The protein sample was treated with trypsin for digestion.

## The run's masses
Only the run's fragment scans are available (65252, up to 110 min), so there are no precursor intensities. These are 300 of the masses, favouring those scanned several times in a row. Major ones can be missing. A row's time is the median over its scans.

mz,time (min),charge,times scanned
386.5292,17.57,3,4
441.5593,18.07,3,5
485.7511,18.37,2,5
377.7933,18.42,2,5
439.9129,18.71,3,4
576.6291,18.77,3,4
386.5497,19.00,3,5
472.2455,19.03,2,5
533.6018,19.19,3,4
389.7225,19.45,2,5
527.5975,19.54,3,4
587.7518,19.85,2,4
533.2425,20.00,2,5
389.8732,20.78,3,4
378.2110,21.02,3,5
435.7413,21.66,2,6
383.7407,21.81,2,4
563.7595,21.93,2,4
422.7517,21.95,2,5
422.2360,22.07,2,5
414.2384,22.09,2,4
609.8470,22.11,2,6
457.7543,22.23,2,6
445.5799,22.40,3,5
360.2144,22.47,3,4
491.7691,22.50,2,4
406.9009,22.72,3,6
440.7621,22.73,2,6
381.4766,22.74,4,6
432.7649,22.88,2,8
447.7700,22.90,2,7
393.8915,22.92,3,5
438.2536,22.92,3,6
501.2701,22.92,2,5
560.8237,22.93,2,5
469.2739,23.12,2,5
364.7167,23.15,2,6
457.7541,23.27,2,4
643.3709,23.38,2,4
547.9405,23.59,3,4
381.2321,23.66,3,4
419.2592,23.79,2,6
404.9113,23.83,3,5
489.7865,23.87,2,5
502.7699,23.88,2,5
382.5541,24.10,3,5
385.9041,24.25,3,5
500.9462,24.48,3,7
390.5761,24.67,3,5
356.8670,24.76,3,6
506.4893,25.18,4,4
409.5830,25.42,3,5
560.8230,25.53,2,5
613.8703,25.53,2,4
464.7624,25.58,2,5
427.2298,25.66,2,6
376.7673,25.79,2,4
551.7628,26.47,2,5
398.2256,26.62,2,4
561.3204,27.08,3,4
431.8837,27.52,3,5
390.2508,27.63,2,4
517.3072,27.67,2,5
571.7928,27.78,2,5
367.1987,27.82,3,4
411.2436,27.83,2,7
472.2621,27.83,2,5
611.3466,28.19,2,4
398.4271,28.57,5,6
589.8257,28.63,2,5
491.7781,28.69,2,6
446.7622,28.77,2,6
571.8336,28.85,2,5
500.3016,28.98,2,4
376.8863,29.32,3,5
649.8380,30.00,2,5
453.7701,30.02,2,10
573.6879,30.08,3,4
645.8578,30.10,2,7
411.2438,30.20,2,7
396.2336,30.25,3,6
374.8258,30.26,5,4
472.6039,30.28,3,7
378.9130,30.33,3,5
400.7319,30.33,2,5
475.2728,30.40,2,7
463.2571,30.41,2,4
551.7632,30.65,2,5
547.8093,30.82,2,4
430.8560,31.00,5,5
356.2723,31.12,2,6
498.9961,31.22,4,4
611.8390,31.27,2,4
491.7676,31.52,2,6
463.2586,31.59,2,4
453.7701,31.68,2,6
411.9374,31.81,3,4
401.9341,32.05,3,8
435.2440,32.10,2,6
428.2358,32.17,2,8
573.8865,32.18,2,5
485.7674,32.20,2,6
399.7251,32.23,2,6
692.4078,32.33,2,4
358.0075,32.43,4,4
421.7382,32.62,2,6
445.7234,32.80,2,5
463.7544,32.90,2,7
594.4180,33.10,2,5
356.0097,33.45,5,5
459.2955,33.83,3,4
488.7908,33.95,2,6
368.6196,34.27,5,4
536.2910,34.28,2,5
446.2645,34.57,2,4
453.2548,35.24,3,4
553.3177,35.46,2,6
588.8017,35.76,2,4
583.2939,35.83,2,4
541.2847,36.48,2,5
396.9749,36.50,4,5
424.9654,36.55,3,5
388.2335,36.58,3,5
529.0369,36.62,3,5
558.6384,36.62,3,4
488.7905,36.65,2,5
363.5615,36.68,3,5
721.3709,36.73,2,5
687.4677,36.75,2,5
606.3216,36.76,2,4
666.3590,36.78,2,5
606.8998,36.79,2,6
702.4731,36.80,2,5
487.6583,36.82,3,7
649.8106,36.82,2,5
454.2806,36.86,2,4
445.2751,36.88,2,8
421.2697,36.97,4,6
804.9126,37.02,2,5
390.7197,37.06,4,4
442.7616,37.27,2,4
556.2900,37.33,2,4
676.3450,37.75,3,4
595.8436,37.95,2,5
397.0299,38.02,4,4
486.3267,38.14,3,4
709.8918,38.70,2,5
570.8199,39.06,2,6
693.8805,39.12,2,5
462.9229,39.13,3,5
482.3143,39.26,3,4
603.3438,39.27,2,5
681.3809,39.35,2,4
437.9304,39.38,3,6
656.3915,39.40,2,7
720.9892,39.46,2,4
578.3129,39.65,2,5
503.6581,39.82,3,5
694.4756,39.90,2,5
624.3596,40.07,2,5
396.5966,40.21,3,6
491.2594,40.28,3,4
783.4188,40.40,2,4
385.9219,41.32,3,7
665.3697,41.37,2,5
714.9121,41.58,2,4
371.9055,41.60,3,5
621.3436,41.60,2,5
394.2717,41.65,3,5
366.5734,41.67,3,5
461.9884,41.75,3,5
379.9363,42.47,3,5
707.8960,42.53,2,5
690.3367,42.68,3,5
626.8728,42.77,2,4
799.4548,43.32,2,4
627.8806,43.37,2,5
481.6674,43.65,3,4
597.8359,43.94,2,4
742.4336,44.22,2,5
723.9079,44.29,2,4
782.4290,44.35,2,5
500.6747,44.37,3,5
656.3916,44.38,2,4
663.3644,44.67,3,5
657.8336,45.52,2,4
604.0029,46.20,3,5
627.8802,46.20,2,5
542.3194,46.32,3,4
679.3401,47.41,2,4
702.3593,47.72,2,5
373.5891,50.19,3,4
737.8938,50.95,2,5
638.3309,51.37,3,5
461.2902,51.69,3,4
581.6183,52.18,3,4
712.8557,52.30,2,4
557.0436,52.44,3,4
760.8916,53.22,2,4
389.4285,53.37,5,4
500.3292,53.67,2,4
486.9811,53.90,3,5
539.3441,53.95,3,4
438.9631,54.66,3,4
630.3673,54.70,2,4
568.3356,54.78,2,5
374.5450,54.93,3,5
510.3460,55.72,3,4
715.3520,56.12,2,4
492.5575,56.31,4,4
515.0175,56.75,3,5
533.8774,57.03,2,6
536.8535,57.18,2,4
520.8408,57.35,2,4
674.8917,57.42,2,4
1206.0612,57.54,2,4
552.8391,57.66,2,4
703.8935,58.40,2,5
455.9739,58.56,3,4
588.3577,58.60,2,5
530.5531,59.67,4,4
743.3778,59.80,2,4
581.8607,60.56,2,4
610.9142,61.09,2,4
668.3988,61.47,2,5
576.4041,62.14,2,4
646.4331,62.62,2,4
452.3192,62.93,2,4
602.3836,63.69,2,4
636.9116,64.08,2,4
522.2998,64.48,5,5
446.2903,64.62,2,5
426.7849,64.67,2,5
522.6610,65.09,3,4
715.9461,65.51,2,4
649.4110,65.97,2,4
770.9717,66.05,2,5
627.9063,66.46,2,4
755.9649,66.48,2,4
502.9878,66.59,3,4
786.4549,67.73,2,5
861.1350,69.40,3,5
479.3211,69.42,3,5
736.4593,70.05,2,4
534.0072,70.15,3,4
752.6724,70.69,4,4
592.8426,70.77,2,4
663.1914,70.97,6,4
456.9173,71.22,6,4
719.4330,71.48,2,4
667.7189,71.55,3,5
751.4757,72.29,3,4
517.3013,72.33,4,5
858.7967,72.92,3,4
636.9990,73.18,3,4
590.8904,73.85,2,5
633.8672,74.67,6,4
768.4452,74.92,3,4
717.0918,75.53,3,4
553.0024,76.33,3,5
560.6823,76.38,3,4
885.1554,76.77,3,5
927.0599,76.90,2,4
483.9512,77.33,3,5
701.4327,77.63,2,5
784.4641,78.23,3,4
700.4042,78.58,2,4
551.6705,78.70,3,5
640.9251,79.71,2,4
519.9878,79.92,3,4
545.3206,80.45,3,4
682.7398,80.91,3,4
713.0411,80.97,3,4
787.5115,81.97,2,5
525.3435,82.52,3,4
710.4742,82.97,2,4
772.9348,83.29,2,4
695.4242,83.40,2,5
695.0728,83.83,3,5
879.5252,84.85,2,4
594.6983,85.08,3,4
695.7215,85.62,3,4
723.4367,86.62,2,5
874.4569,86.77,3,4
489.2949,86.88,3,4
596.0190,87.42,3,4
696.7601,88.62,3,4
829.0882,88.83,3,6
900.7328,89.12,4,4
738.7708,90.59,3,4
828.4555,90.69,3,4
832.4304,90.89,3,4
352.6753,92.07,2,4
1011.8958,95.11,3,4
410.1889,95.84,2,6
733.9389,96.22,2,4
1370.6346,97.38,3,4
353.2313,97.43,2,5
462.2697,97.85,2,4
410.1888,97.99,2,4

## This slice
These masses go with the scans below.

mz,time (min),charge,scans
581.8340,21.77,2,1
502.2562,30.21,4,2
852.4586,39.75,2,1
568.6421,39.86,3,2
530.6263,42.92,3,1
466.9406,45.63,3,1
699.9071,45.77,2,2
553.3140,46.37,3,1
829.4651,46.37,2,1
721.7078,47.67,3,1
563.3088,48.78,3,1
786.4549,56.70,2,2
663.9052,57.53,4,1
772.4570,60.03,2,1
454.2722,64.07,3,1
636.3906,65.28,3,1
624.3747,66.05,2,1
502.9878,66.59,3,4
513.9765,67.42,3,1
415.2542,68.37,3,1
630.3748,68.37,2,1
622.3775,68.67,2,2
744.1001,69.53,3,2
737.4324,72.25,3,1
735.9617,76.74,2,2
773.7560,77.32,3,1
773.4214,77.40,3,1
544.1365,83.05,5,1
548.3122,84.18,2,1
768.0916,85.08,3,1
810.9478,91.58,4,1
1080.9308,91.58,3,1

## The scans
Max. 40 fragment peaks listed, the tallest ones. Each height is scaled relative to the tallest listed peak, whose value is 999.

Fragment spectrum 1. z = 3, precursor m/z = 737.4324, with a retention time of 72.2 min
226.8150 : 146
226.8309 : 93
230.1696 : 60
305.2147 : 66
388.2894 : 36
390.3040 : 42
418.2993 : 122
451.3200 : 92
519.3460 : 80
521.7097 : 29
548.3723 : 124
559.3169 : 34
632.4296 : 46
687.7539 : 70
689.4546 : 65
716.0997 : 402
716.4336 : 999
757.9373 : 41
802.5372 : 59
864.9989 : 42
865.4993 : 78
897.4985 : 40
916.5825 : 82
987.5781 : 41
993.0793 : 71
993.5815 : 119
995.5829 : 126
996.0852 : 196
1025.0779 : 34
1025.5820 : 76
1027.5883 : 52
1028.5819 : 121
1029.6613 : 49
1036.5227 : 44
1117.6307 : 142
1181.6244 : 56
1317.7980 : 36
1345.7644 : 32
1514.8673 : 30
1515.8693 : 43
Ions assigned:
| m/z | ion |
|---|---|
| 716.4336 | prec-CH4SO+++ iso1 |
| 716.0997 | prec-CH4SO+++ |
| 1117.6307 | y8-CH4SO |
| 418.2993 | b1 |
| 451.3200 | y1 |
| 916.5825 | b6 |
| 519.3460 | b2 |
| 305.2147 | tag ion |
| 689.4546 | b4 |
| 802.5372 | b5 |
| 1181.6244 | y8 |
| 1029.6613 | b7 |
| 632.4296 | b3 |
| 1515.8693 | y12-CH4SO iso1 |
| 390.3040 | a1 |
| 1514.8673 | y12-CH4SO |
Candidate: (tmtpro)-ITIGLNLPSGEM(ox)GRK(tmtpro)
Estimated confidence: 99%

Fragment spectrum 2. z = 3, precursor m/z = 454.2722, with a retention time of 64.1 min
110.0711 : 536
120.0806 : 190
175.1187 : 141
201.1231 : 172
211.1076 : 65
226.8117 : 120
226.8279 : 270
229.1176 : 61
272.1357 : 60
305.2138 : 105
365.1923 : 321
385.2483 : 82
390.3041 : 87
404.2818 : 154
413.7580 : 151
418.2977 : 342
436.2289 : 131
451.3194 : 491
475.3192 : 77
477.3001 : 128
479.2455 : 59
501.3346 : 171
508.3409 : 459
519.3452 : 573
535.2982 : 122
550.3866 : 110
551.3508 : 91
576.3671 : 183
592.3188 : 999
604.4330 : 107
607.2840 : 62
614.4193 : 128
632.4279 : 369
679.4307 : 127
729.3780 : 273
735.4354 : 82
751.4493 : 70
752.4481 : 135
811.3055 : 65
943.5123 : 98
Ions assigned:
| m/z | ion |
|---|---|
| 592.3188 | y5 |
| 519.3452 | b2 |
| 110.0711 | immonium H |
| 632.4279 | b3 |
| 418.2977 | b1 |
| 365.1923 | y6++ |
| 729.3780 | y6 |
| 120.0806 | immonium F |
| 501.3346 | b2-H2O |
| 413.7580 | b5++ |
| 175.1187 | y1 |
| 436.2289 | y3 |
| 614.4193 | b3-H2O |
| 535.2982 | y4 |
| 604.4330 | a3 |
| 305.2138 | tag ion |
| 943.5123 | y8 |
| 390.3041 | a1 |
| 385.2483 | b4++ |
| 272.1357 | y2-NH3 |
Candidate: (tmtpro)-LTLHGVFNR
Estimated confidence: 99%

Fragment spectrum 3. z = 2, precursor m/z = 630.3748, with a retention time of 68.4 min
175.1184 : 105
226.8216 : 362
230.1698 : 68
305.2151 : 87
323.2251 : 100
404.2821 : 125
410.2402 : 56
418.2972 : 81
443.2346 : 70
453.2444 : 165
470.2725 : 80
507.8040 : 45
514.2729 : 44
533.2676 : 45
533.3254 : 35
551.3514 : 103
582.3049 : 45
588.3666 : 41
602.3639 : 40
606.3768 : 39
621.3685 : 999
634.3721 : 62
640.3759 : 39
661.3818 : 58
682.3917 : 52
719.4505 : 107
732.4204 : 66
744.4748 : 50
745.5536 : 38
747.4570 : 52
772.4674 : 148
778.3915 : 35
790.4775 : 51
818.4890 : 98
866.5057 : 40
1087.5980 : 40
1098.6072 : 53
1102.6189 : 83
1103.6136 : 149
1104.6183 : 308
Ions assigned:
| m/z | ion |
|---|---|
| 621.3685 | prec-H2O++ |
| 453.2444 | y4-NH3 |
| 772.4674 | b4-H2O |
| 175.1184 | y1 |
| 305.2151 | tag ion |
| 418.2972 | b1 |
| 470.2725 | y4 |
| 790.4775 | b4 |
| 602.3639 | b2-H2O |
| 640.3759 | y6 |
Candidate: (tmtpro)-LW(ox)VAPPTR
Estimated confidence: 90%

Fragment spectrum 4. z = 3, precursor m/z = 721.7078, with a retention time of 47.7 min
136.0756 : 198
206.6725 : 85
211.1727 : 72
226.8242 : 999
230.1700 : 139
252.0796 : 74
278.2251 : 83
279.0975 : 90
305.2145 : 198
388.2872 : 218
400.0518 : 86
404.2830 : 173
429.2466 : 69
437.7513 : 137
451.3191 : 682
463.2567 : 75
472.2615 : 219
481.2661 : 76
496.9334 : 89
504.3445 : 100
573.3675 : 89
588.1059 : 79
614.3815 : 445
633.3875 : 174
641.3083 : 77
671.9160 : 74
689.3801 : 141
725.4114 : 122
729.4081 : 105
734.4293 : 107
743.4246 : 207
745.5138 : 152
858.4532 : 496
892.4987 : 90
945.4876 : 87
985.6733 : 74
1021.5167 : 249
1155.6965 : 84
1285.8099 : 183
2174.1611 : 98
Ions assigned:
| m/z | ion |
|---|---|
| 451.3191 | y1 |
| 858.4532 | y4 |
| 614.3815 | y2 |
| 1021.5167 | y5 |
| 743.4246 | y3 |
| 305.2145 | tag ion |
| 136.0756 | immonium Y |
| 633.3875 | b3 |
| 437.7513 | b6-H2O++ |
| 725.4114 | y3-H2O |
| 734.4293 | b4 |
| 504.3445 | b2 |
| 279.0975 | internal-YD |
| 892.4987 | b6 |
| 481.2661 | b7-H2O++ |
Candidate: K(tmtpro)AETGTSYYDEYK(tmtpro)
Estimated confidence: 80%
Alternatives: (tmtpro)-KAETGTSYYDEYK(tmtpro) - 20%

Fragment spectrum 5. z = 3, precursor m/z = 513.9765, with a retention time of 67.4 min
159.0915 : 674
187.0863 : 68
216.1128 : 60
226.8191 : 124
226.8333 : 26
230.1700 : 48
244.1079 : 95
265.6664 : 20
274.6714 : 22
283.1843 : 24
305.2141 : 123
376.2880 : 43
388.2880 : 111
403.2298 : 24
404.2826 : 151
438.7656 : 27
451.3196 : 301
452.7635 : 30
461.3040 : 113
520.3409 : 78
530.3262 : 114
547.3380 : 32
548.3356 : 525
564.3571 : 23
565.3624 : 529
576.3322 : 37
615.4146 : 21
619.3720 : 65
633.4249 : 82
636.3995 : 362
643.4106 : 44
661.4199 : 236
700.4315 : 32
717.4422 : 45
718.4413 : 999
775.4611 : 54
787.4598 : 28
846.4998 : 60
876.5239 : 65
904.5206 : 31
Ions assigned:
| m/z | ion |
|---|---|
| 718.4413 | b5 |
| 159.0915 | immonium W |
| 565.3624 | y2 |
| 548.3356 | b3 |
| 636.3995 | y3 |
| 451.3196 | y1 |
| 661.4199 | b4 |
| 404.2826 | b1 |
| 305.2141 | tag ion |
| 530.3262 | b3-H2O |
| 461.3040 | b2 |
| 244.1079 | internal-GW |
| 633.4249 | a4 |
| 520.3409 | a3 |
| 619.3720 | y3-NH3 |
| 876.5239 | a6 |
| 216.1128 | internal-GW-CO |
| 643.4106 | b4-H2O |
| 376.2880 | a1 |
| 700.4315 | b5-H2O |
| 904.5206 | b6 |
| 283.1843 | y2++ |
| 403.2298 | y4-NH3++ |
| 274.6714 | y2-NH3++ |
Candidate: (tmtpro)-VGSLGWANK(tmtpro)
Estimated confidence: 99%

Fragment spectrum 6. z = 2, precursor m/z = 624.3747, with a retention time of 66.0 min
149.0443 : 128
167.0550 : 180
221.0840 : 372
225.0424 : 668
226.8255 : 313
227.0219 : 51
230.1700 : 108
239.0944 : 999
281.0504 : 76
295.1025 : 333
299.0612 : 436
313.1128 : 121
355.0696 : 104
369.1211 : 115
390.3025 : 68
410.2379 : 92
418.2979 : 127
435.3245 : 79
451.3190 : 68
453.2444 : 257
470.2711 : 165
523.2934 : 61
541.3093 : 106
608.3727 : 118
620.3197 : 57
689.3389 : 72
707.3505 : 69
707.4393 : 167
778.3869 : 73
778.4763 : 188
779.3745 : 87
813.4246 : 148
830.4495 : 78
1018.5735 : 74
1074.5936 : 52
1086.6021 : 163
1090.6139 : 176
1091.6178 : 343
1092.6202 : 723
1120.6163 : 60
Against scan 3, this peptide measures about 12.00 Da lighter. Recurring here: scan 3's b1 and y4. Moved by the same mass: that scan's b4 to 778.4763.
Ions assigned:
| m/z | ion |
|---|---|
| 453.2444 | y4-NH3 |
| 778.4763 | b4 |
| 707.4393 | b3 |
| 470.2711 | y4 |
| 813.4246 | y7-NH3 |
| 418.2979 | b1 |
| 608.3727 | b2 |
| 541.3093 | y5 |
| 830.4495 | y7 |
| 390.3025 | a1 |
| 523.2934 | y5-H2O |
Candidate: (tmtpro)-LW(kyn)VAPPTR
Estimated confidence: 90%

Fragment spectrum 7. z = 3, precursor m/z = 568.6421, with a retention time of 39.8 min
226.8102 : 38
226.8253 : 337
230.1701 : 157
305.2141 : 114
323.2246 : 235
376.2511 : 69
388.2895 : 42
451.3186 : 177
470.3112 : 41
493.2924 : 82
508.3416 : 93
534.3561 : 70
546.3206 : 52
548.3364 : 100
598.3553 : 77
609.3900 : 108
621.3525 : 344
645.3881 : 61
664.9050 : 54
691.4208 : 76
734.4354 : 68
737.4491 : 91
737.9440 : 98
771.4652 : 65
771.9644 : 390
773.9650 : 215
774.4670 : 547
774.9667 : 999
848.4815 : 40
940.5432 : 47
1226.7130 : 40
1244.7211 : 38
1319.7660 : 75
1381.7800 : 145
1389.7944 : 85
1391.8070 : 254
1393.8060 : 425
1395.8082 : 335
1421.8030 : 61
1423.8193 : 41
Ions assigned:
| m/z | ion |
|---|---|
| 621.3525 | b3 |
| 451.3186 | y1 |
| 305.2141 | tag ion |
| 493.2924 | b2 |
| 598.3553 | y2 |
| 534.3561 | y2-CH4SO |
| 734.4354 | b4 |
| 848.4815 | b5 |
Candidate: (tmtpro)-STQINEEM(ox)K(tmtpro)
Estimated confidence: 90%

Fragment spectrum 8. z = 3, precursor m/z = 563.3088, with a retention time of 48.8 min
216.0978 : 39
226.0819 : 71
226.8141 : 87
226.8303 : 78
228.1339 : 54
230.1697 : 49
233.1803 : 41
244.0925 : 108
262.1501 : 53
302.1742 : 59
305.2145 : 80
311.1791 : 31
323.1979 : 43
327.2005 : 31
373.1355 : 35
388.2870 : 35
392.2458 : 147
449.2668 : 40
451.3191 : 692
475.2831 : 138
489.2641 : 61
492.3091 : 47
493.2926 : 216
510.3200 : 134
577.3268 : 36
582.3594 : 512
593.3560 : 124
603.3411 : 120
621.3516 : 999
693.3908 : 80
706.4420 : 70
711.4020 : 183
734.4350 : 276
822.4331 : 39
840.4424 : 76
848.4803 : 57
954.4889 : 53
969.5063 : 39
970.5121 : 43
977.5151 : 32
Against scan 7, this peptide measures about 16.00 Da lighter. Recurring here: scan 7's b2, b3, b4, b5 and y1. Shifted by that mass: that scan's y2 to 582.3594.
Ions assigned:
| m/z | ion |
|---|---|
| 621.3516 | b3 |
| 451.3191 | y1 |
| 582.3594 | y2 |
| 734.4350 | b4 |
| 493.2926 | b2 |
| 711.4020 | y3 |
| 392.2458 | b1 |
| 475.2831 | b2-H2O |
| 593.3560 | a3 |
| 603.3411 | b3-H2O |
| 244.0925 | internal-NE |
| 305.2145 | tag ion |
| 693.3908 | y3-H2O |
| 840.4424 | y4 |
| 226.0819 | internal-NE-H2O |
| 706.4420 | a4 |
| 848.4803 | b5 |
| 228.1339 | internal-IN |
| 954.4889 | y5 |
| 216.0978 | internal-NE-CO |
| 822.4331 | y4-H2O |
| 373.1355 | internal-NEE |
| 977.5151 | b6 |
Candidate: (tmtpro)-STQINEEMK(tmtpro)
Estimated confidence: 99%

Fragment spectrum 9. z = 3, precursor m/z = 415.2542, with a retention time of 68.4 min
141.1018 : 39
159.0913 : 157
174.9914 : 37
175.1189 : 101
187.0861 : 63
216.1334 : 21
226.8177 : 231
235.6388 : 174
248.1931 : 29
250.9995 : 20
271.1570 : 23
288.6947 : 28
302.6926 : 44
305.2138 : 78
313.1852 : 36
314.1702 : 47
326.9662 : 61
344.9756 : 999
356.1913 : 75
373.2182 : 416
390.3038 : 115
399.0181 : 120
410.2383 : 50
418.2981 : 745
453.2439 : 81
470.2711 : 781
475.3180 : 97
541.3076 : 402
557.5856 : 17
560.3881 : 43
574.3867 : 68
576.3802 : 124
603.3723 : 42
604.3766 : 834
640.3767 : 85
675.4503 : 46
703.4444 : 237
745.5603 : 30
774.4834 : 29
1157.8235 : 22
Against scan 6, this peptide measures about 3.99 Da lighter. Recurring here: that scan's b1, y4 and y5. Shifted by that mass: that scan's b2 to 604.3766, b3 to 703.4444, b4 to 774.4834.
Ions assigned:
| m/z | ion |
|---|---|
| 604.3766 | b2 |
| 470.2711 | y4 |
| 418.2981 | b1 |
| 373.2182 | y3 |
| 541.3076 | y5 |
| 703.4444 | b3 |
| 235.6388 | y4++ |
| 159.0913 | immonium W |
| 576.3802 | a2 |
| 390.3038 | a1 |
| 175.1189 | y1 |
| 640.3767 | y6 |
| 453.2439 | y4-NH3 |
| 305.2138 | tag ion |
| 356.1913 | y3-NH3 |
| 675.4503 | a3 |
| 774.4834 | b4 |
| 271.1570 | y5++ |
Candidate: (tmtpro)-LWVAPPTR
Estimated confidence: 99%

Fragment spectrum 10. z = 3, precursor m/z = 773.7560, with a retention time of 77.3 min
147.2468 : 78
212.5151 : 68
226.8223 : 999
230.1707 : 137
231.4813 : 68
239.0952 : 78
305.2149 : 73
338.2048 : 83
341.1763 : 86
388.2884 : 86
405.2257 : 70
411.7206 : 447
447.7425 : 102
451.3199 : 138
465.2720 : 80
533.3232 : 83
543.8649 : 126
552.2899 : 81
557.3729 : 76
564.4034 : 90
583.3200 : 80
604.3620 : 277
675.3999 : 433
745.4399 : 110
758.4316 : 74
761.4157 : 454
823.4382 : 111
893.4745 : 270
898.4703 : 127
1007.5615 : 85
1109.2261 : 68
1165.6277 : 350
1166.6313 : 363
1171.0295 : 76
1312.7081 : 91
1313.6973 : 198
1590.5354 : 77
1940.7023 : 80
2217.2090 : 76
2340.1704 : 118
Ions assigned:
| m/z | ion |
|---|---|
| 761.4157 | y7 |
| 675.3999 | b4 |
| 1166.6313 | y11 iso1 |
| 1165.6277 | y11 |
| 604.3620 | b3 |
| 893.4745 | b6 |
| 898.4703 | y8 |
| 1312.7081 | y12 |
| 533.3232 | b2 |
| 583.3200 | y11++ |
| 758.4316 | b5-CH4SO |
| 305.2149 | tag ion |
| 405.2257 | internal-PAVH |
Candidate: (tmtpro)-DIAAM(ox)AIFPAVHPLTSTSR at M+1
Estimated confidence: 90%

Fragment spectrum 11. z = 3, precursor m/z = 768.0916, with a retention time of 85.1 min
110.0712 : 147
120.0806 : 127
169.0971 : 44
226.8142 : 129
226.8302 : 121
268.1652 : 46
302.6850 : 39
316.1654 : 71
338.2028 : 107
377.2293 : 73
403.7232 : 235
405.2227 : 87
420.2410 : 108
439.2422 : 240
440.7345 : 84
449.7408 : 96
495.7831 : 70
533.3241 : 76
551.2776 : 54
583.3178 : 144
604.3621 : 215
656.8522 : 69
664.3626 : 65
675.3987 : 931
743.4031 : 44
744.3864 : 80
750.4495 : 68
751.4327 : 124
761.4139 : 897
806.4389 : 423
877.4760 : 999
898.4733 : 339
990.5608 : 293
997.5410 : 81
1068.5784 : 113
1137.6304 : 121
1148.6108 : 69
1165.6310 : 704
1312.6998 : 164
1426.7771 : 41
Ions assigned:
| m/z | ion |
|---|---|
| 877.4760 | b6 |
| 675.3987 | b4 |
| 761.4139 | y7 |
| 1165.6310 | y11 |
| 806.4389 | b5 |
| 898.4733 | y8 |
| 990.5608 | b7 |
| 604.3621 | b3 |
| 1312.6998 | y12 |
| 110.0712 | immonium H |
| 583.3178 | y11++ |
| 120.0806 | immonium F |
| 1137.6304 | b8 |
| 1068.5784 | y10 |
| 420.2410 | b1 |
| 449.7408 | y8++ |
| 405.2227 | internal-PAVH |
| 440.7345 | y8-H2O++ |
| 997.5410 | y9 |
| 744.3864 | y7-NH3 |
| 533.3241 | b2 |
| 316.1654 | internal-FPA |
| 656.8522 | y12++ |
| 1148.6108 | y11-NH3 |
| 664.3626 | y6 |
| 551.2776 | y5 |
| 268.1652 | internal-PAV |
| 743.4031 | y7-H2O |
| 169.0971 | internal-PA |
Candidate: (tmtpro)-DIAAMAIFPAVHPLTSTSR
Estimated confidence: 99%

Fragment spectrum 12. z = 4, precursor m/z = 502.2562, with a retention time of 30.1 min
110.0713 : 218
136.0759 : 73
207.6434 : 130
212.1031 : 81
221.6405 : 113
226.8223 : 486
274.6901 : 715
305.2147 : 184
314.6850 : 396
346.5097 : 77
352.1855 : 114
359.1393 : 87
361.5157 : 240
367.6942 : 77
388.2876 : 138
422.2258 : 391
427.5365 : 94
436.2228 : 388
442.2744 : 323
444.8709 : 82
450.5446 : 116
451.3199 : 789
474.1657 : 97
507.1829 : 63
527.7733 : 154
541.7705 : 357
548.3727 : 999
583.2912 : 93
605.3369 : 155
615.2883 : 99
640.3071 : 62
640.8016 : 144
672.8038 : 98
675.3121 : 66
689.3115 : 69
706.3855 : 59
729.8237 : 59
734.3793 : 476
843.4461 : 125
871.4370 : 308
Ions assigned:
| m/z | ion |
|---|---|
| 548.3727 | y2 |
| 451.3199 | y1 |
| 274.6901 | y2++ |
| 734.3793 | b3 |
| 436.2228 | b4++ |
| 541.7705 | b6++ |
| 442.2744 | b1 |
| 871.4370 | b4 |
| 361.5157 | b6+++ |
| 110.0713 | immonium H |
| 305.2147 | tag ion |
| 605.3369 | b2 |
| 843.4461 | a4 |
| 221.6405 | b1++ |
| 615.2883 | b7++ |
| 672.8038 | b8++ |
| 474.1657 | internal-PNM(ox)D |
| 359.1393 | internal-PNM(ox) |
| 212.1031 | internal-PN |
| 367.6942 | b3++ |
| 136.0759 | immonium Y |
| 729.8237 | b9++ |
| 706.3855 | a3 |
Candidate: (tmtpro)-HYEHPNM(ox)DNPK(tmtpro)
Estimated confidence: 99%

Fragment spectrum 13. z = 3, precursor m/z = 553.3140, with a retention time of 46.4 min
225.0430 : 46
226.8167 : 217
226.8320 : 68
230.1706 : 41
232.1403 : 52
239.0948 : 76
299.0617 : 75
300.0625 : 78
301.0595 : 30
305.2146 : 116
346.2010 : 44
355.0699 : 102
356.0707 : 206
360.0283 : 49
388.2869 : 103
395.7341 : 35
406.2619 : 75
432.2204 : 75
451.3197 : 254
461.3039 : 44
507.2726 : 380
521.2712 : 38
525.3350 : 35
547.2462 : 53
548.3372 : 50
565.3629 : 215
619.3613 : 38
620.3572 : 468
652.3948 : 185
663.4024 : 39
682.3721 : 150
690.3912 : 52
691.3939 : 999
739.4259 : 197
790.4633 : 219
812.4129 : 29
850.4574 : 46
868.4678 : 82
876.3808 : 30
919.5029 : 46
Ions assigned:
| m/z | ion |
|---|---|
| 691.3939 | b4 |
| 620.3572 | b3 |
| 507.2726 | b2 |
| 451.3197 | y1 |
| 790.4633 | b5 |
| 565.3629 | y2 |
| 739.4259 | y4 |
| 652.3948 | y3 |
| 305.2146 | tag ion |
| 868.4678 | y5 |
| 548.3372 | y2-NH3 |
| 919.5029 | b6 |
| 850.4574 | y5-H2O |
| 663.4024 | a4 |
Candidate: (tmtpro)-SDIAVESSNK(tmtpro)
Estimated confidence: 99%
Apparently also in the isolation window: (tmtpro)-TFEVNNTDAEGR (3+), giving y2 232.1403, y4 432.2204, y5 547.2462, b3 682.3721, y8 876.3808

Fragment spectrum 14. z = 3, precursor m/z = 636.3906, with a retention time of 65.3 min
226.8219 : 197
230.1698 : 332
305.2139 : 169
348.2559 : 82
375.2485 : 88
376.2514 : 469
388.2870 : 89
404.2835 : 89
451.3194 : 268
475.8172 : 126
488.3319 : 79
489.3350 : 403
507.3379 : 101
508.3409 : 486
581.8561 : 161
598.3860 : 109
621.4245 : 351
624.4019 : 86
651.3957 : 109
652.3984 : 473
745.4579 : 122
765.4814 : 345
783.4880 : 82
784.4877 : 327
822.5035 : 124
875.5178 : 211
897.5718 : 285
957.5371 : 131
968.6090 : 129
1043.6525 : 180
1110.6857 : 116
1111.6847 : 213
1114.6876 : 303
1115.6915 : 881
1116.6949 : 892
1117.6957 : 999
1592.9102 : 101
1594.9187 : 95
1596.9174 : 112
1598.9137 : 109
Ions assigned:
| m/z | ion |
|---|---|
| 451.3194 | y1 |
| 305.2139 | tag ion |
| 581.8561 | b5++ |
| 957.5371 | y5 |
| 475.8172 | b3++ |
| 745.4579 | y3 |
| 598.3860 | y2 |
| 404.2835 | b1 |
Candidate: (tmtpro)-VK(tmtpro)NPDFFK(tmtpro)
Estimated confidence: 90%

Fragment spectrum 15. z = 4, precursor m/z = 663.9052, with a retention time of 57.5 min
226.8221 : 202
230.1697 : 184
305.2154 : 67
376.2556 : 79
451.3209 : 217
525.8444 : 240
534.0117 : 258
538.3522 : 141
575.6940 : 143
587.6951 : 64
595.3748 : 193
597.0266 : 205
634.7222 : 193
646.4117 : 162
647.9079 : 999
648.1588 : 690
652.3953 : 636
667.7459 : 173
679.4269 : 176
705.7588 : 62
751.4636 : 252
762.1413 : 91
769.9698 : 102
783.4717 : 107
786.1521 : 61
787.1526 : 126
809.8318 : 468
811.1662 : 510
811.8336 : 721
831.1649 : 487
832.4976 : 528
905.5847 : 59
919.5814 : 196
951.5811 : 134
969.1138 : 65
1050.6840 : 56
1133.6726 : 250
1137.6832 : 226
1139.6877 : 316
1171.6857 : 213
Ions assigned:
| m/z | ion |
|---|---|
| 647.9079 | prec-CH4SO++++ |
| 648.1588 | prec-CH4SO++++ iso1 |
| 652.3953 | y4 |
| 751.4636 | y5 |
| 525.8444 | b4++ |
| 451.3209 | y1 |
| 597.0266 | b11+++ |
| 595.3748 | y3 |
| 634.7222 | b12+++ |
| 679.4269 | b7-NH3++ |
| 667.7459 | b13+++ |
| 538.3522 | y2 |
| 951.5811 | b12++ |
| 376.2556 | b1 |
| 305.2154 | tag ion |
| 705.7588 | b15+++ |
| 1050.6840 | b4 |
Candidate: (tmtpro)-ALK(tmtpro)EPARPM(ox)VAIVGGSK(tmtpro)
Estimated confidence: 99%

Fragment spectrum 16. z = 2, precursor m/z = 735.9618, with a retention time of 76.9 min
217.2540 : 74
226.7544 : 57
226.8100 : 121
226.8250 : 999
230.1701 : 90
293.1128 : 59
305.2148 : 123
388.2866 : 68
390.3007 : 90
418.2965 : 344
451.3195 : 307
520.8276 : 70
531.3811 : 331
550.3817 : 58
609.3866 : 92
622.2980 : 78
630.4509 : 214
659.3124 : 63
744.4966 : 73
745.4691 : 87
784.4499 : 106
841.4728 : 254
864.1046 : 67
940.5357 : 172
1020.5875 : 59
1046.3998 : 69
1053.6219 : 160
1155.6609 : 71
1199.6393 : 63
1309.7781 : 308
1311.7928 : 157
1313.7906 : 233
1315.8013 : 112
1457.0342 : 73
Ions assigned:
| m/z | ion |
|---|---|
| 418.2965 | b1 |
| 531.3811 | b2 |
| 451.3195 | y1 |
| 841.4728 | y5 |
| 630.4509 | b3 |
| 940.5357 | y6 |
| 1053.6219 | y7 |
| 305.2148 | tag ion |
| 784.4499 | y4 |
| 390.3007 | a1 |
| 744.4966 | b5 |
Candidate: (tmtpro)-LIVGGFEK(tmtpro)
Estimated confidence: 99%

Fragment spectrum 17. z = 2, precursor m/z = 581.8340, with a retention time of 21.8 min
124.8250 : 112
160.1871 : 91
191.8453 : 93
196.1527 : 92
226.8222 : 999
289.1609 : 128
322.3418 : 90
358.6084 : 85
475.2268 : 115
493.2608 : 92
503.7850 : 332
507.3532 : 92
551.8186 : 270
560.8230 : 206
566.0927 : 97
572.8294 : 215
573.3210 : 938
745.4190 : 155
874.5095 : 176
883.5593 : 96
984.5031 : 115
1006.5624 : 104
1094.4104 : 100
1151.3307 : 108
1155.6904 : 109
Ions assigned: none made
Candidate: unassigned

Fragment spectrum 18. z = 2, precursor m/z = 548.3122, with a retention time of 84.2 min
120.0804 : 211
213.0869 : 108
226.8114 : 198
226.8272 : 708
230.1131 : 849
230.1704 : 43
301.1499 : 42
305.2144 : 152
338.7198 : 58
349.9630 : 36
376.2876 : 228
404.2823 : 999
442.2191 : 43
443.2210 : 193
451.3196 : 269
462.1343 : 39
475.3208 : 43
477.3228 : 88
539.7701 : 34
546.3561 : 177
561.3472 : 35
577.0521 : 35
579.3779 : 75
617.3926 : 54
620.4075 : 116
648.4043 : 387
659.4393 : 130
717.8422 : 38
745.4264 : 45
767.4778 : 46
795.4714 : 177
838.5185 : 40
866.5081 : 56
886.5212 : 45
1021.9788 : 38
Ions assigned:
| m/z | ion |
|---|---|
| 404.2823 | b1 |
| 230.1131 | y2 |
| 648.4043 | b3 |
| 376.2876 | a1 |
| 120.0804 | immonium F |
| 795.4714 | b4 |
| 305.2144 | tag ion |
| 620.4075 | a3 |
| 213.0869 | y2-NH3 |
| 866.5081 | b5 |
| 767.4778 | a4 |
| 301.1499 | y3 |
| 838.5185 | a5 |
Candidate: (tmtpro)-VPFFAPN
Estimated confidence: 90%

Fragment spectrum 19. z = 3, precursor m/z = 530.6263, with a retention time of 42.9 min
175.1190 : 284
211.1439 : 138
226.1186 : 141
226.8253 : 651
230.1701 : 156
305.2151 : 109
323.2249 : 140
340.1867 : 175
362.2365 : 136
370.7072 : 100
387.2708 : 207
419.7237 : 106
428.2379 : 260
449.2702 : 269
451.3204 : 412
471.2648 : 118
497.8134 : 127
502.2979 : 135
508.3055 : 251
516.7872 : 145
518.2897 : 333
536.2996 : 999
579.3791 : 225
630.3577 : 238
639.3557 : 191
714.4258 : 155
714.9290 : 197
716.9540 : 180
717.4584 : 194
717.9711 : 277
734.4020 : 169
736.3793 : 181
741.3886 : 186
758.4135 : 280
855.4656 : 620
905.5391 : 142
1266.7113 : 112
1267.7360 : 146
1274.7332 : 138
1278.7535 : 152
Ions assigned:
| m/z | ion |
|---|---|
| 536.2996 | b3 |
| 855.4656 | y7 |
| 518.2897 | b3-H2O |
| 175.1190 | y1 |
| 758.4135 | y6 |
| 449.2702 | b2 |
| 428.2379 | y7++ |
| 508.3055 | a3 |
| 630.3577 | y5 |
| 387.2708 | y3 |
| 741.3886 | y6-NH3 |
| 734.4020 | b5 |
| 226.1186 | internal-PQ |
| 362.2365 | b1 |
| 502.2979 | y4 |
| 305.2151 | tag ion |
| 419.7237 | y7-NH3++ |
| 370.7072 | y6-H2O++ |
Candidate: (tmtpro)-GSSPTPQQDLVR at M+1
Estimated confidence: 99%

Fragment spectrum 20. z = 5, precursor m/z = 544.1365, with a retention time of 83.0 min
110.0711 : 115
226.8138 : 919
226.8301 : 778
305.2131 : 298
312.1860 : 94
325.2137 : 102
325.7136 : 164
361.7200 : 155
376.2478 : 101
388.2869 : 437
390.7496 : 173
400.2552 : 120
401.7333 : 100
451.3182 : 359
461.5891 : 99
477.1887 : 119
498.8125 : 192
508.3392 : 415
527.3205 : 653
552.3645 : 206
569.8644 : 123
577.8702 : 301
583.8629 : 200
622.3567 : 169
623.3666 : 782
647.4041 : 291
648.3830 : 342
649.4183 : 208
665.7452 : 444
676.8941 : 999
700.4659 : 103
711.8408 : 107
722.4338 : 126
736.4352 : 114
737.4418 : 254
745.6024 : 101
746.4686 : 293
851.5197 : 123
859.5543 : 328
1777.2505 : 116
Ions assigned:
| m/z | ion |
|---|---|
| 676.8941 | b11++ |
| 623.3666 | y3 |
| 527.3205 | b8++ |
| 665.7452 | b14+++ |
| 508.3392 | y2 |
| 451.3182 | y1 |
| 648.3830 | b10++ |
| 859.5543 | b6 |
| 577.8702 | y5++ |
| 305.2131 | tag ion |
| 746.4686 | b5 |
| 647.4041 | b4 |
| 583.8629 | b9++ |
| 498.8125 | b7++ |
| 361.7200 | y4++ |
| 722.4338 | y4 |
| 110.0711 | immonium H |
| 700.4659 | internal-GPIK(tmtpro) |
| 376.2478 | b1 |
| 312.1860 | y3++ |
Candidate: (tmtpro)-AISAVIHGLEGPIK(tmtpro)VN(deam)GK(tmtpro)
Estimated confidence: 99%

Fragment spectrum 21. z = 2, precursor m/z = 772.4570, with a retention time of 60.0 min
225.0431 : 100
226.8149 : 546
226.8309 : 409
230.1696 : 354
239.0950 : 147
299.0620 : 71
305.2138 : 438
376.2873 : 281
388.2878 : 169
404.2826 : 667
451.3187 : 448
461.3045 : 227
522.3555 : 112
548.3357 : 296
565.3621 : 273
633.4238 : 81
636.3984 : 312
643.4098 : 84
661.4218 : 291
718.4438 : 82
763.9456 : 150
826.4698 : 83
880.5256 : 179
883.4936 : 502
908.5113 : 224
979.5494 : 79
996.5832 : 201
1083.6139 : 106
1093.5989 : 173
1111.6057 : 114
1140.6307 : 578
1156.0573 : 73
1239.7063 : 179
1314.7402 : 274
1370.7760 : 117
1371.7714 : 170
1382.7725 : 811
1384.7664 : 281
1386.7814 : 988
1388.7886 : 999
Compared with scan 5, this peptide measures about 3.99 Da heavier. Shared peaks include scan 5's b1, b2, b3, b4, b5, y1, y2 and y3. Shifted by that mass: that scan's b6 to 908.5113.
Ions assigned:
| m/z | ion |
|---|---|
| 404.2826 | b1 |
| 1140.6307 | y8 |
| 883.4936 | y5 |
| 451.3187 | y1 |
| 305.2138 | tag ion |
| 636.3984 | y3 |
| 548.3357 | b3 |
| 661.4218 | b4 |
| 376.2873 | a1 |
| 565.3621 | y2 |
| 461.3045 | b2 |
| 908.5113 | b6 |
| 996.5832 | y6 |
| 880.5256 | a6 |
| 1093.5989 | b8 |
| 763.9456 | prec-NH3++ |
| 1083.6139 | y7 |
| 643.4098 | b4-H2O |
| 826.4698 | y4 |
| 718.4438 | b5 |
| 633.4238 | a4 |
| 979.5494 | b7 |
Candidate: (tmtpro)-VGSLGW(kyn)ANK(tmtpro)
Estimated confidence: 90%

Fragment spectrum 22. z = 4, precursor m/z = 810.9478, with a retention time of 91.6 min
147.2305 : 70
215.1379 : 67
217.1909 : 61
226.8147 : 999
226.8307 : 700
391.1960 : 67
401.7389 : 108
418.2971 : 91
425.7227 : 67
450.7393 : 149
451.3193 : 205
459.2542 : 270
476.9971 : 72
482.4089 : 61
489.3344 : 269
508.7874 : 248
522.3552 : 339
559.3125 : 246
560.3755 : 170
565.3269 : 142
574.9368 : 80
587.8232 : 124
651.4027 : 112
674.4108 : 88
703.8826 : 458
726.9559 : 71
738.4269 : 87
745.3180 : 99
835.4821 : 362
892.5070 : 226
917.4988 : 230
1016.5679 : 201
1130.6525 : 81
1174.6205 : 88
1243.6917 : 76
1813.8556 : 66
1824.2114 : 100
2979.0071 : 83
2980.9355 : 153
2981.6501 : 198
Ions assigned:
| m/z | ion |
|---|---|
| 835.4821 | y5 |
| 522.3552 | y2 |
| 489.3344 | b2 |
| 559.3125 | y8++ |
| 917.4988 | b6 |
| 892.5070 | y6 |
| 451.3193 | y1 |
| 1016.5679 | b7 |
| 560.3755 | b3 |
| 587.8232 | y9++ |
| 651.4027 | y3 |
| 418.2971 | b1 |
| 674.4108 | b4 |
| 1174.6205 | y9 |
| 738.4269 | y4 |
| 1243.6917 | b9 |
| 391.1960 | internal-LNY |
Candidate: (tmtpro)-LAANQDVLNYLTLVAYGPQGPSEAK(tmtpro)
Estimated confidence: 99%

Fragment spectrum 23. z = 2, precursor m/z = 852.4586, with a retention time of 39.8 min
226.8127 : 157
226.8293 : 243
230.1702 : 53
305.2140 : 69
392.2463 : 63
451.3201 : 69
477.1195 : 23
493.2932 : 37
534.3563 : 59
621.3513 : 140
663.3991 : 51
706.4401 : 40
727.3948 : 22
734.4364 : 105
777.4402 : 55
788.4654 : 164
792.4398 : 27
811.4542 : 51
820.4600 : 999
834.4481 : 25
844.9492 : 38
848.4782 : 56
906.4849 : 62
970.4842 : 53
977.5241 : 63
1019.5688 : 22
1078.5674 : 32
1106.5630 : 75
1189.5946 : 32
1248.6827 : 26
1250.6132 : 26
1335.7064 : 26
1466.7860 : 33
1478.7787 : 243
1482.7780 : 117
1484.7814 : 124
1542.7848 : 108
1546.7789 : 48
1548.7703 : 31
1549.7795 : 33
The same neutral mass as scan 7, in a different charge state and at about the same time. Shared peaks include that scan's b2, b3, b4, b5 and y1.
Ions assigned:
| m/z | ion |
|---|---|
| 820.4600 | prec-CH4SO++ |
| 621.3513 | b3 |
| 734.4364 | b4 |
| 1106.5630 | b7 |
| 451.3201 | y1 |
| 305.2140 | tag ion |
| 392.2463 | b1 |
| 977.5241 | b6 |
| 906.4849 | y5-CH4SO |
| 534.3563 | y2-CH4SO |
| 848.4782 | b5 |
| 970.4842 | y5 |
| 663.3991 | y3-CH4SO |
| 706.4401 | a4 |
| 493.2932 | b2 |
| 1078.5674 | a7 |
| 1189.5946 | b8-CH4SO |
| 792.4398 | y4-CH4SO |
| 727.3948 | y3 |
| 1019.5688 | y6-CH4SO |
Candidate: (tmtpro)-STQINEEM(ox)K(tmtpro)
Estimated confidence: 99%

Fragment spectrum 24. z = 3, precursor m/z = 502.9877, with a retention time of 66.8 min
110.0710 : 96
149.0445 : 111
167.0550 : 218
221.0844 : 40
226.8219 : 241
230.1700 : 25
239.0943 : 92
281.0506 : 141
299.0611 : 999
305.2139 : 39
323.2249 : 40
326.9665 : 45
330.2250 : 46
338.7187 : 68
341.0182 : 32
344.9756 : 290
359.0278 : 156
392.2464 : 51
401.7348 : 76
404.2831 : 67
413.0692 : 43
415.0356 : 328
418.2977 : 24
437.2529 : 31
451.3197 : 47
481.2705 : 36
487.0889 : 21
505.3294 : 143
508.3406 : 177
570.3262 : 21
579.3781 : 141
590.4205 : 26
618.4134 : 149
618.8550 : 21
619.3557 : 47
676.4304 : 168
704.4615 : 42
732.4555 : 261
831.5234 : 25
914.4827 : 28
Ions assigned:
| m/z | ion |
|---|---|
| 732.4555 | b4 |
| 508.3406 | y2 |
| 676.4304 | y4 |
| 618.4134 | b3 |
| 505.3294 | b2 |
| 579.3781 | y3 |
| 338.7187 | y4++ |
| 392.2464 | b1 |
| 451.3197 | y1 |
| 704.4615 | a4 |
| 305.2139 | tag ion |
| 590.4205 | a3 |
| 831.5234 | b5 |
Candidate: (tmtpro)-SLLNVPAGK(tmtpro)
Estimated confidence: 99%

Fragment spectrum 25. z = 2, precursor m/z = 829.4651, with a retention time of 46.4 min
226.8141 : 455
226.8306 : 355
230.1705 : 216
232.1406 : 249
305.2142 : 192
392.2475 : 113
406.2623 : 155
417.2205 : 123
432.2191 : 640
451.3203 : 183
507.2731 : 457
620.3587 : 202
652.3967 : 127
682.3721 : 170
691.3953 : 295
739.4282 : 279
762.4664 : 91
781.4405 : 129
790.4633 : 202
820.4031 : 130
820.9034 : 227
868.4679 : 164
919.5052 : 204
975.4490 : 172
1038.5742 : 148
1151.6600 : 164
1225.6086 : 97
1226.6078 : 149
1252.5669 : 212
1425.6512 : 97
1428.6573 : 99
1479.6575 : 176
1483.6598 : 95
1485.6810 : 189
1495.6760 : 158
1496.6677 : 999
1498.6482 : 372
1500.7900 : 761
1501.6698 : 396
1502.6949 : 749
The same neutral mass as scan 13, in a different charge state and at about the same time. Recurring here: that scan's b3, b4, b5, b6, y1, y3, y4 and y5.
Ions assigned:
| m/z | ion |
|---|---|
| 507.2731 | b2 |
| 691.3953 | b4 |
| 739.4282 | y4 |
| 919.5052 | b6 |
| 620.3587 | b3 |
| 790.4633 | b5 |
| 305.2142 | tag ion |
| 451.3203 | y1 |
| 868.4679 | y5 |
| 1151.6600 | y8 |
| 1038.5742 | y7 |
| 652.3967 | y3 |
| 392.2475 | b1 |
| 762.4664 | a5 |
Candidate: (tmtpro)-SDIAVESSNK(tmtpro)
Estimated confidence: 99%
Apparently also in the isolation window: (tmtpro)-TFEVNNTDAEGR (2+), giving y2 232.1406, y4 432.2191, b3 682.3721, b4 781.4405, y9 975.4490, b8 1225.6086

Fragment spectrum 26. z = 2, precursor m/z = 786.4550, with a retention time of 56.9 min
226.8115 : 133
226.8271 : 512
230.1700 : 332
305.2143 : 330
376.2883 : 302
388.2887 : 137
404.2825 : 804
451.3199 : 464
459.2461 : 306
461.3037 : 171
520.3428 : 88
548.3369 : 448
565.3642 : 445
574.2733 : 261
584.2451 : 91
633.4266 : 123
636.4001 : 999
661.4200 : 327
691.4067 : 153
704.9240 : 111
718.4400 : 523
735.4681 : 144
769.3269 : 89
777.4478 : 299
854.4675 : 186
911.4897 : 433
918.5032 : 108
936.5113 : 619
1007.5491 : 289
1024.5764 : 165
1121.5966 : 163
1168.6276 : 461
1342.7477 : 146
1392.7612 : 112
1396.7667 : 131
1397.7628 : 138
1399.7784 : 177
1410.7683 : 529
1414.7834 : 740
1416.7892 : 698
Compared with scan 5, the neutral mass is about 31.99 Da heavier. Recurring here: scan 5's b1, b2, b3, b4, b5, y1, y2 and y3. Shifted by that mass: that scan's b6 to 936.5113.
Ions assigned:
| m/z | ion |
|---|---|
| 636.4001 | y3 |
| 404.2825 | b1 |
| 936.5113 | b6 |
| 718.4400 | b5 |
| 451.3199 | y1 |
| 1168.6276 | y8 |
| 548.3369 | b3 |
| 565.3642 | y2 |
| 911.4897 | y5 |
| 305.2143 | tag ion |
| 661.4200 | b4 |
| 376.2883 | a1 |
| 777.4478 | prec-H2O++ |
| 1007.5491 | b7 |
| 854.4675 | y4 |
| 461.3037 | b2 |
| 1024.5764 | y6 |
| 1121.5966 | b8 |
| 633.4266 | a4 |
| 918.5032 | b6-H2O |
| 520.3428 | a3 |
Candidate: (tmtpro)-VGSLGW(diox)ANK(tmtpro)
Estimated confidence: 90%

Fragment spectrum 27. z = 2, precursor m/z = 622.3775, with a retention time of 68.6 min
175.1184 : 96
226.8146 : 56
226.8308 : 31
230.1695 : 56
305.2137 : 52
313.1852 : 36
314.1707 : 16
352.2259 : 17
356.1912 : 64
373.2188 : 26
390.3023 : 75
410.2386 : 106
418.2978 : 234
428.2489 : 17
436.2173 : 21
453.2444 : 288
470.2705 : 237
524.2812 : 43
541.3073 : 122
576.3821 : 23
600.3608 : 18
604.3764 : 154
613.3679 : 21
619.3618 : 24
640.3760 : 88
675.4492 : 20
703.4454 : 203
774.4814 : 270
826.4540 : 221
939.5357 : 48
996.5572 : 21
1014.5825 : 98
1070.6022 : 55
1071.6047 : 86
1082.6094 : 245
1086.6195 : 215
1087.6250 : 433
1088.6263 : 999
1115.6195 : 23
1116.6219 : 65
The same neutral mass as scan 9, at another charge and at about the same time. The peaks in common include that scan's b2, b3, b4, y1, y3, y4, y5 and y6.
Ions assigned:
| m/z | ion |
|---|---|
| 453.2444 | y4-NH3 |
| 774.4814 | b4 |
| 470.2705 | y4 |
| 418.2978 | b1 |
| 826.4540 | y7 |
| 703.4454 | b3 |
| 604.3764 | b2 |
| 541.3073 | y5 |
| 175.1184 | y1 |
| 640.3760 | y6 |
| 390.3023 | a1 |
| 356.1912 | y3-NH3 |
| 305.2137 | tag ion |
| 524.2812 | y5-NH3 |
| 373.2188 | y3 |
| 576.3821 | a2 |
| 613.3679 | prec-H2O++ |
| 675.4492 | a3 |
Candidate: (tmtpro)-LWVAPPTR
Estimated confidence: 99%

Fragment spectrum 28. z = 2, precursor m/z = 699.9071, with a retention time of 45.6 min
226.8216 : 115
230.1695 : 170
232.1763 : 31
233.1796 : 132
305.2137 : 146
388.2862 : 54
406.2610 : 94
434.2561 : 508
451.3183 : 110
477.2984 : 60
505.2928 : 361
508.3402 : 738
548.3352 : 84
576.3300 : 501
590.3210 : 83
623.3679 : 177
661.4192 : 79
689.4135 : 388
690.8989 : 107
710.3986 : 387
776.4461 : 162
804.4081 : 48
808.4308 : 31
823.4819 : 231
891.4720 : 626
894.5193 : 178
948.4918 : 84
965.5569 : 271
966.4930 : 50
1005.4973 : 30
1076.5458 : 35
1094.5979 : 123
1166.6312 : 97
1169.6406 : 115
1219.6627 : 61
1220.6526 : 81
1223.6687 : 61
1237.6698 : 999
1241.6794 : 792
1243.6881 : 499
Ions assigned:
| m/z | ion |
|---|---|
| 508.3402 | y2 |
| 891.4720 | b6 |
| 434.2561 | b1 |
| 576.3300 | b3 |
| 689.4135 | b4 |
| 710.3986 | y4 |
| 505.2928 | b2 |
| 965.5569 | y7 |
| 823.4819 | y5 |
| 894.5193 | y6 |
| 623.3679 | y3 |
| 776.4461 | b5 |
| 305.2137 | tag ion |
| 451.3183 | y1 |
| 690.8989 | prec-H2O++ |
| 406.2610 | a1 |
| 548.3352 | a3 |
| 948.4918 | b7 |
| 661.4192 | a4 |
| 477.2984 | a2 |
Candidate: (tmtpro)-EAALSDGK(tmtpro)
Estimated confidence: 99%

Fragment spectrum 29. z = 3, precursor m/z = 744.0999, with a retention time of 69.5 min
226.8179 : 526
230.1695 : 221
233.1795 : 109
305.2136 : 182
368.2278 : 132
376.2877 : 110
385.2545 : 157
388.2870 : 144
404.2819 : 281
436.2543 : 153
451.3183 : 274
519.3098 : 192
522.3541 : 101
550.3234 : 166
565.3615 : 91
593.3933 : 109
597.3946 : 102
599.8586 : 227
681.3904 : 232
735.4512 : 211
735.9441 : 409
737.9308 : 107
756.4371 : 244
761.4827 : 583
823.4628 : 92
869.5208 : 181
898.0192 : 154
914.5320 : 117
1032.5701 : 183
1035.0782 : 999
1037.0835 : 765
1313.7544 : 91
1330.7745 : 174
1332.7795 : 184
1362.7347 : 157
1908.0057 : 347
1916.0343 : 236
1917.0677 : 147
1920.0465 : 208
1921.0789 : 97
Ions assigned:
| m/z | ion |
|---|---|
| 756.4371 | y7 |
| 681.3904 | b7++ |
| 599.8586 | b6++ |
| 305.2136 | tag ion |
| 869.5208 | y8 |
| 550.3234 | b5++ |
| 385.2545 | y3 |
| 1362.7347 | y13 |
| 898.0192 | y14++ |
| 436.2543 | b1 |
| 368.2278 | y3-NH3 |
| 737.9308 | b8++ |
| 823.4628 | b10++ |
Candidate: (tmtpro)-MK(tmtpro)GSSVYLGNSLPIR
Estimated confidence: 99%

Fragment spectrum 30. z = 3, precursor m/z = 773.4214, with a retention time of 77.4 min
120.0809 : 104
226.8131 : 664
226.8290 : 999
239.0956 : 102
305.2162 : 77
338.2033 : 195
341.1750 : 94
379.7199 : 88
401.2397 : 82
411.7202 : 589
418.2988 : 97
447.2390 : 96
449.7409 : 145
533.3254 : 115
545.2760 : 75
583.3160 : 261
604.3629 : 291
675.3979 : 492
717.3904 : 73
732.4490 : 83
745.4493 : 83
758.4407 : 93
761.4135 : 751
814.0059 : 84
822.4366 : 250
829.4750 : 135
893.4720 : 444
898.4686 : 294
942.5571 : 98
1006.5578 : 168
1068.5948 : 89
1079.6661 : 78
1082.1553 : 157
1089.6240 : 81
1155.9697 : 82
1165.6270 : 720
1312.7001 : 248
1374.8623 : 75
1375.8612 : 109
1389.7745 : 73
Relative to scan 11, this peptide measures about 15.99 Da heavier. The peaks in common include scan 11's b3, b4, y7, y8, y8++, y11, y11++ and y12. Shifted by that mass: scan 11's b5 to 822.4366, b6 to 893.4720, b7 to 1006.5578.
Ions assigned:
| m/z | ion |
|---|---|
| 761.4135 | y7 |
| 1165.6270 | y11 |
| 675.3979 | b4 |
| 893.4720 | b6 |
| 898.4686 | y8 |
| 604.3629 | b3 |
| 583.3160 | y11++ |
| 822.4366 | b5 |
| 1312.7001 | y12 |
| 1006.5578 | b7 |
| 449.7409 | y8++ |
| 829.4750 | b6-CH4SO |
| 533.3254 | b2 |
| 120.0809 | immonium F |
| 942.5571 | b7-CH4SO |
| 758.4407 | b5-CH4SO |
| 1089.6240 | b8-CH4SO |
| 305.2162 | tag ion |
Candidate: (tmtpro)-DIAAM(ox)AIFPAVHPLTSTSR
Estimated confidence: 98%

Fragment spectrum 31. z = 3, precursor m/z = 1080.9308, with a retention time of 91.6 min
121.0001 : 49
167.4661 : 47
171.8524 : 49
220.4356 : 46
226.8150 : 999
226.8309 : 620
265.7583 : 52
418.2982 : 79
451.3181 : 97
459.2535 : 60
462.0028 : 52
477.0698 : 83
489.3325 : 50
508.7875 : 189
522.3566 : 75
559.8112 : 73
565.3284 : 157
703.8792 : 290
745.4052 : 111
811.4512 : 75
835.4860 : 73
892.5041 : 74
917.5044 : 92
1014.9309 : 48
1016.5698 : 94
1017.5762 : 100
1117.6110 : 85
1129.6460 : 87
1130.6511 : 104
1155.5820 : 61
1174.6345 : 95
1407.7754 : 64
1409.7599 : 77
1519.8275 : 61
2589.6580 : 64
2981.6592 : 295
Same neutral mass as scan 22, in a different charge state and at about the same time. Recurring here: scan 22's b2, b6, b7, y1, y2, y5, y6 and y9.
Ions assigned:
| m/z | ion |
|---|---|
| 745.4052 | y12-H2O++ |
| 1130.6511 | b8 iso1 |
| 1017.5762 | b7 iso1 |
| 451.3181 | y1 |
| 1174.6345 | y9 |
| 1016.5698 | b7 |
| 917.5044 | b6 |
| 1129.6460 | b8 |
| 1117.6110 | y8 |
| 418.2982 | b1 |
| 522.3566 | y2 |
| 892.5041 | y6 |
| 835.4860 | y5 |
| 1519.8275 | b11 |
| 489.3325 | b2 |
Candidate: (tmtpro)-LAANQDVLNYLTLVAYGPQGPSEAK(tmtpro)
Estimated confidence: 99%

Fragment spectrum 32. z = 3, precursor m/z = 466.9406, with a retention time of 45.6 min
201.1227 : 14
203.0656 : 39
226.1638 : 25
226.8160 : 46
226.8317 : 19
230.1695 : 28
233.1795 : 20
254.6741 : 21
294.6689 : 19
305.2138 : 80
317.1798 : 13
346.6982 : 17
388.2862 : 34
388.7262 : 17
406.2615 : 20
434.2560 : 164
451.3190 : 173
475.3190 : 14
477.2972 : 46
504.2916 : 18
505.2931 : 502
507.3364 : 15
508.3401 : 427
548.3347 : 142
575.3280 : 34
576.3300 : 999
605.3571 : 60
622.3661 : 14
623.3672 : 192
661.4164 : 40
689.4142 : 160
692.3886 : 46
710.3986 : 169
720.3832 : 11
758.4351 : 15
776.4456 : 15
The same neutral mass as scan 28, at another charge and at about the same time. The peaks in common include that scan's b2, b3, b4, b5, y1, y2, y3 and y4.
Ions assigned:
| m/z | ion |
|---|---|
| 576.3300 | b3 |
| 505.2931 | b2 |
| 508.3401 | y2 |
| 623.3672 | y3 |
| 451.3190 | y1 |
| 710.3986 | y4 |
| 434.2560 | b1 |
| 689.4142 | b4 |
| 548.3347 | a3 |
| 305.2138 | tag ion |
| 605.3571 | y3-H2O |
| 692.3886 | y4-H2O |
| 477.2972 | a2 |
| 661.4164 | a4 |
| 203.0656 | internal-SD |
| 226.1638 | y1++ |
| 254.6741 | y2++ |
| 406.2615 | a1 |
| 346.6982 | y4-H2O++ |
| 758.4351 | b5-H2O |
| 776.4456 | b5 |
| 201.1227 | internal-LS |
Candidate: (tmtpro)-EAALSDGK(tmtpro)
Estimated confidence: 99%

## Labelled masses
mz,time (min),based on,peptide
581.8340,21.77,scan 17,unlabelled
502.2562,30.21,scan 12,(tmtpro)-HYEHPNM(ox)DNPK(tmtpro)
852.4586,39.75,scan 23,(tmtpro)-STQINEEM(ox)K(tmtpro)
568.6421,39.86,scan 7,(tmtpro)-STQINEEM(ox)K(tmtpro)
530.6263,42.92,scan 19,(tmtpro)-GSSPTPQQDLVR at M+1
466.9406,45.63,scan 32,(tmtpro)-EAALSDGK(tmtpro)
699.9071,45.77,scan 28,(tmtpro)-EAALSDGK(tmtpro)
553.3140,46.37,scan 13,(tmtpro)-SDIAVESSNK(tmtpro)
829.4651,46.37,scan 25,(tmtpro)-SDIAVESSNK(tmtpro)
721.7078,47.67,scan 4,K(tmtpro)AETGTSYYDEYK(tmtpro) (site uncertain)
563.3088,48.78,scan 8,(tmtpro)-STQINEEMK(tmtpro)
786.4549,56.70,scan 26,(tmtpro)-VGSLGW(diox)ANK(tmtpro)
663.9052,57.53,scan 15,(tmtpro)-ALK(tmtpro)EPARPM(ox)VAIVGGSK(tmtpro)
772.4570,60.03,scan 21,(tmtpro)-VGSLGW(kyn)ANK(tmtpro)
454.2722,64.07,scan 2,(tmtpro)-LTLHGVFNR
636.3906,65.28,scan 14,(tmtpro)-VK(tmtpro)NPDFFK(tmtpro)
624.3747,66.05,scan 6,(tmtpro)-LW(kyn)VAPPTR
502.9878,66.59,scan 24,(tmtpro)-SLLNVPAGK(tmtpro)
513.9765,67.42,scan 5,(tmtpro)-VGSLGWANK(tmtpro)
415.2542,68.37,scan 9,(tmtpro)-LWVAPPTR
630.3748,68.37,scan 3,(tmtpro)-LW(ox)VAPPTR
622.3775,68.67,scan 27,(tmtpro)-LWVAPPTR
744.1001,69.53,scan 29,(tmtpro)-MK(tmtpro)GSSVYLGNSLPIR
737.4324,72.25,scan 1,(tmtpro)-ITIGLNLPSGEM(ox)GRK(tmtpro)
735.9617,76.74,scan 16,(tmtpro)-LIVGGFEK(tmtpro)
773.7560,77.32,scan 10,(tmtpro)-DIAAM(ox)AIFPAVHPLTSTSR at M+1
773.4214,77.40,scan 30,(tmtpro)-DIAAM(ox)AIFPAVHPLTSTSR
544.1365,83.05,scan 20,(tmtpro)-AISAVIHGLEGPIK(tmtpro)VN(deam)GK(tmtpro)
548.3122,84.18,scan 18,(tmtpro)-VPFFAPN
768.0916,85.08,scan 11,(tmtpro)-DIAAMAIFPAVHPLTSTSR
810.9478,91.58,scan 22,(tmtpro)-LAANQDVLNYLTLVAYGPQGPSEAK(tmtpro)
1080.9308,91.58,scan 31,(tmtpro)-LAANQDVLNYLTLVAYGPQGPSEAK(tmtpro)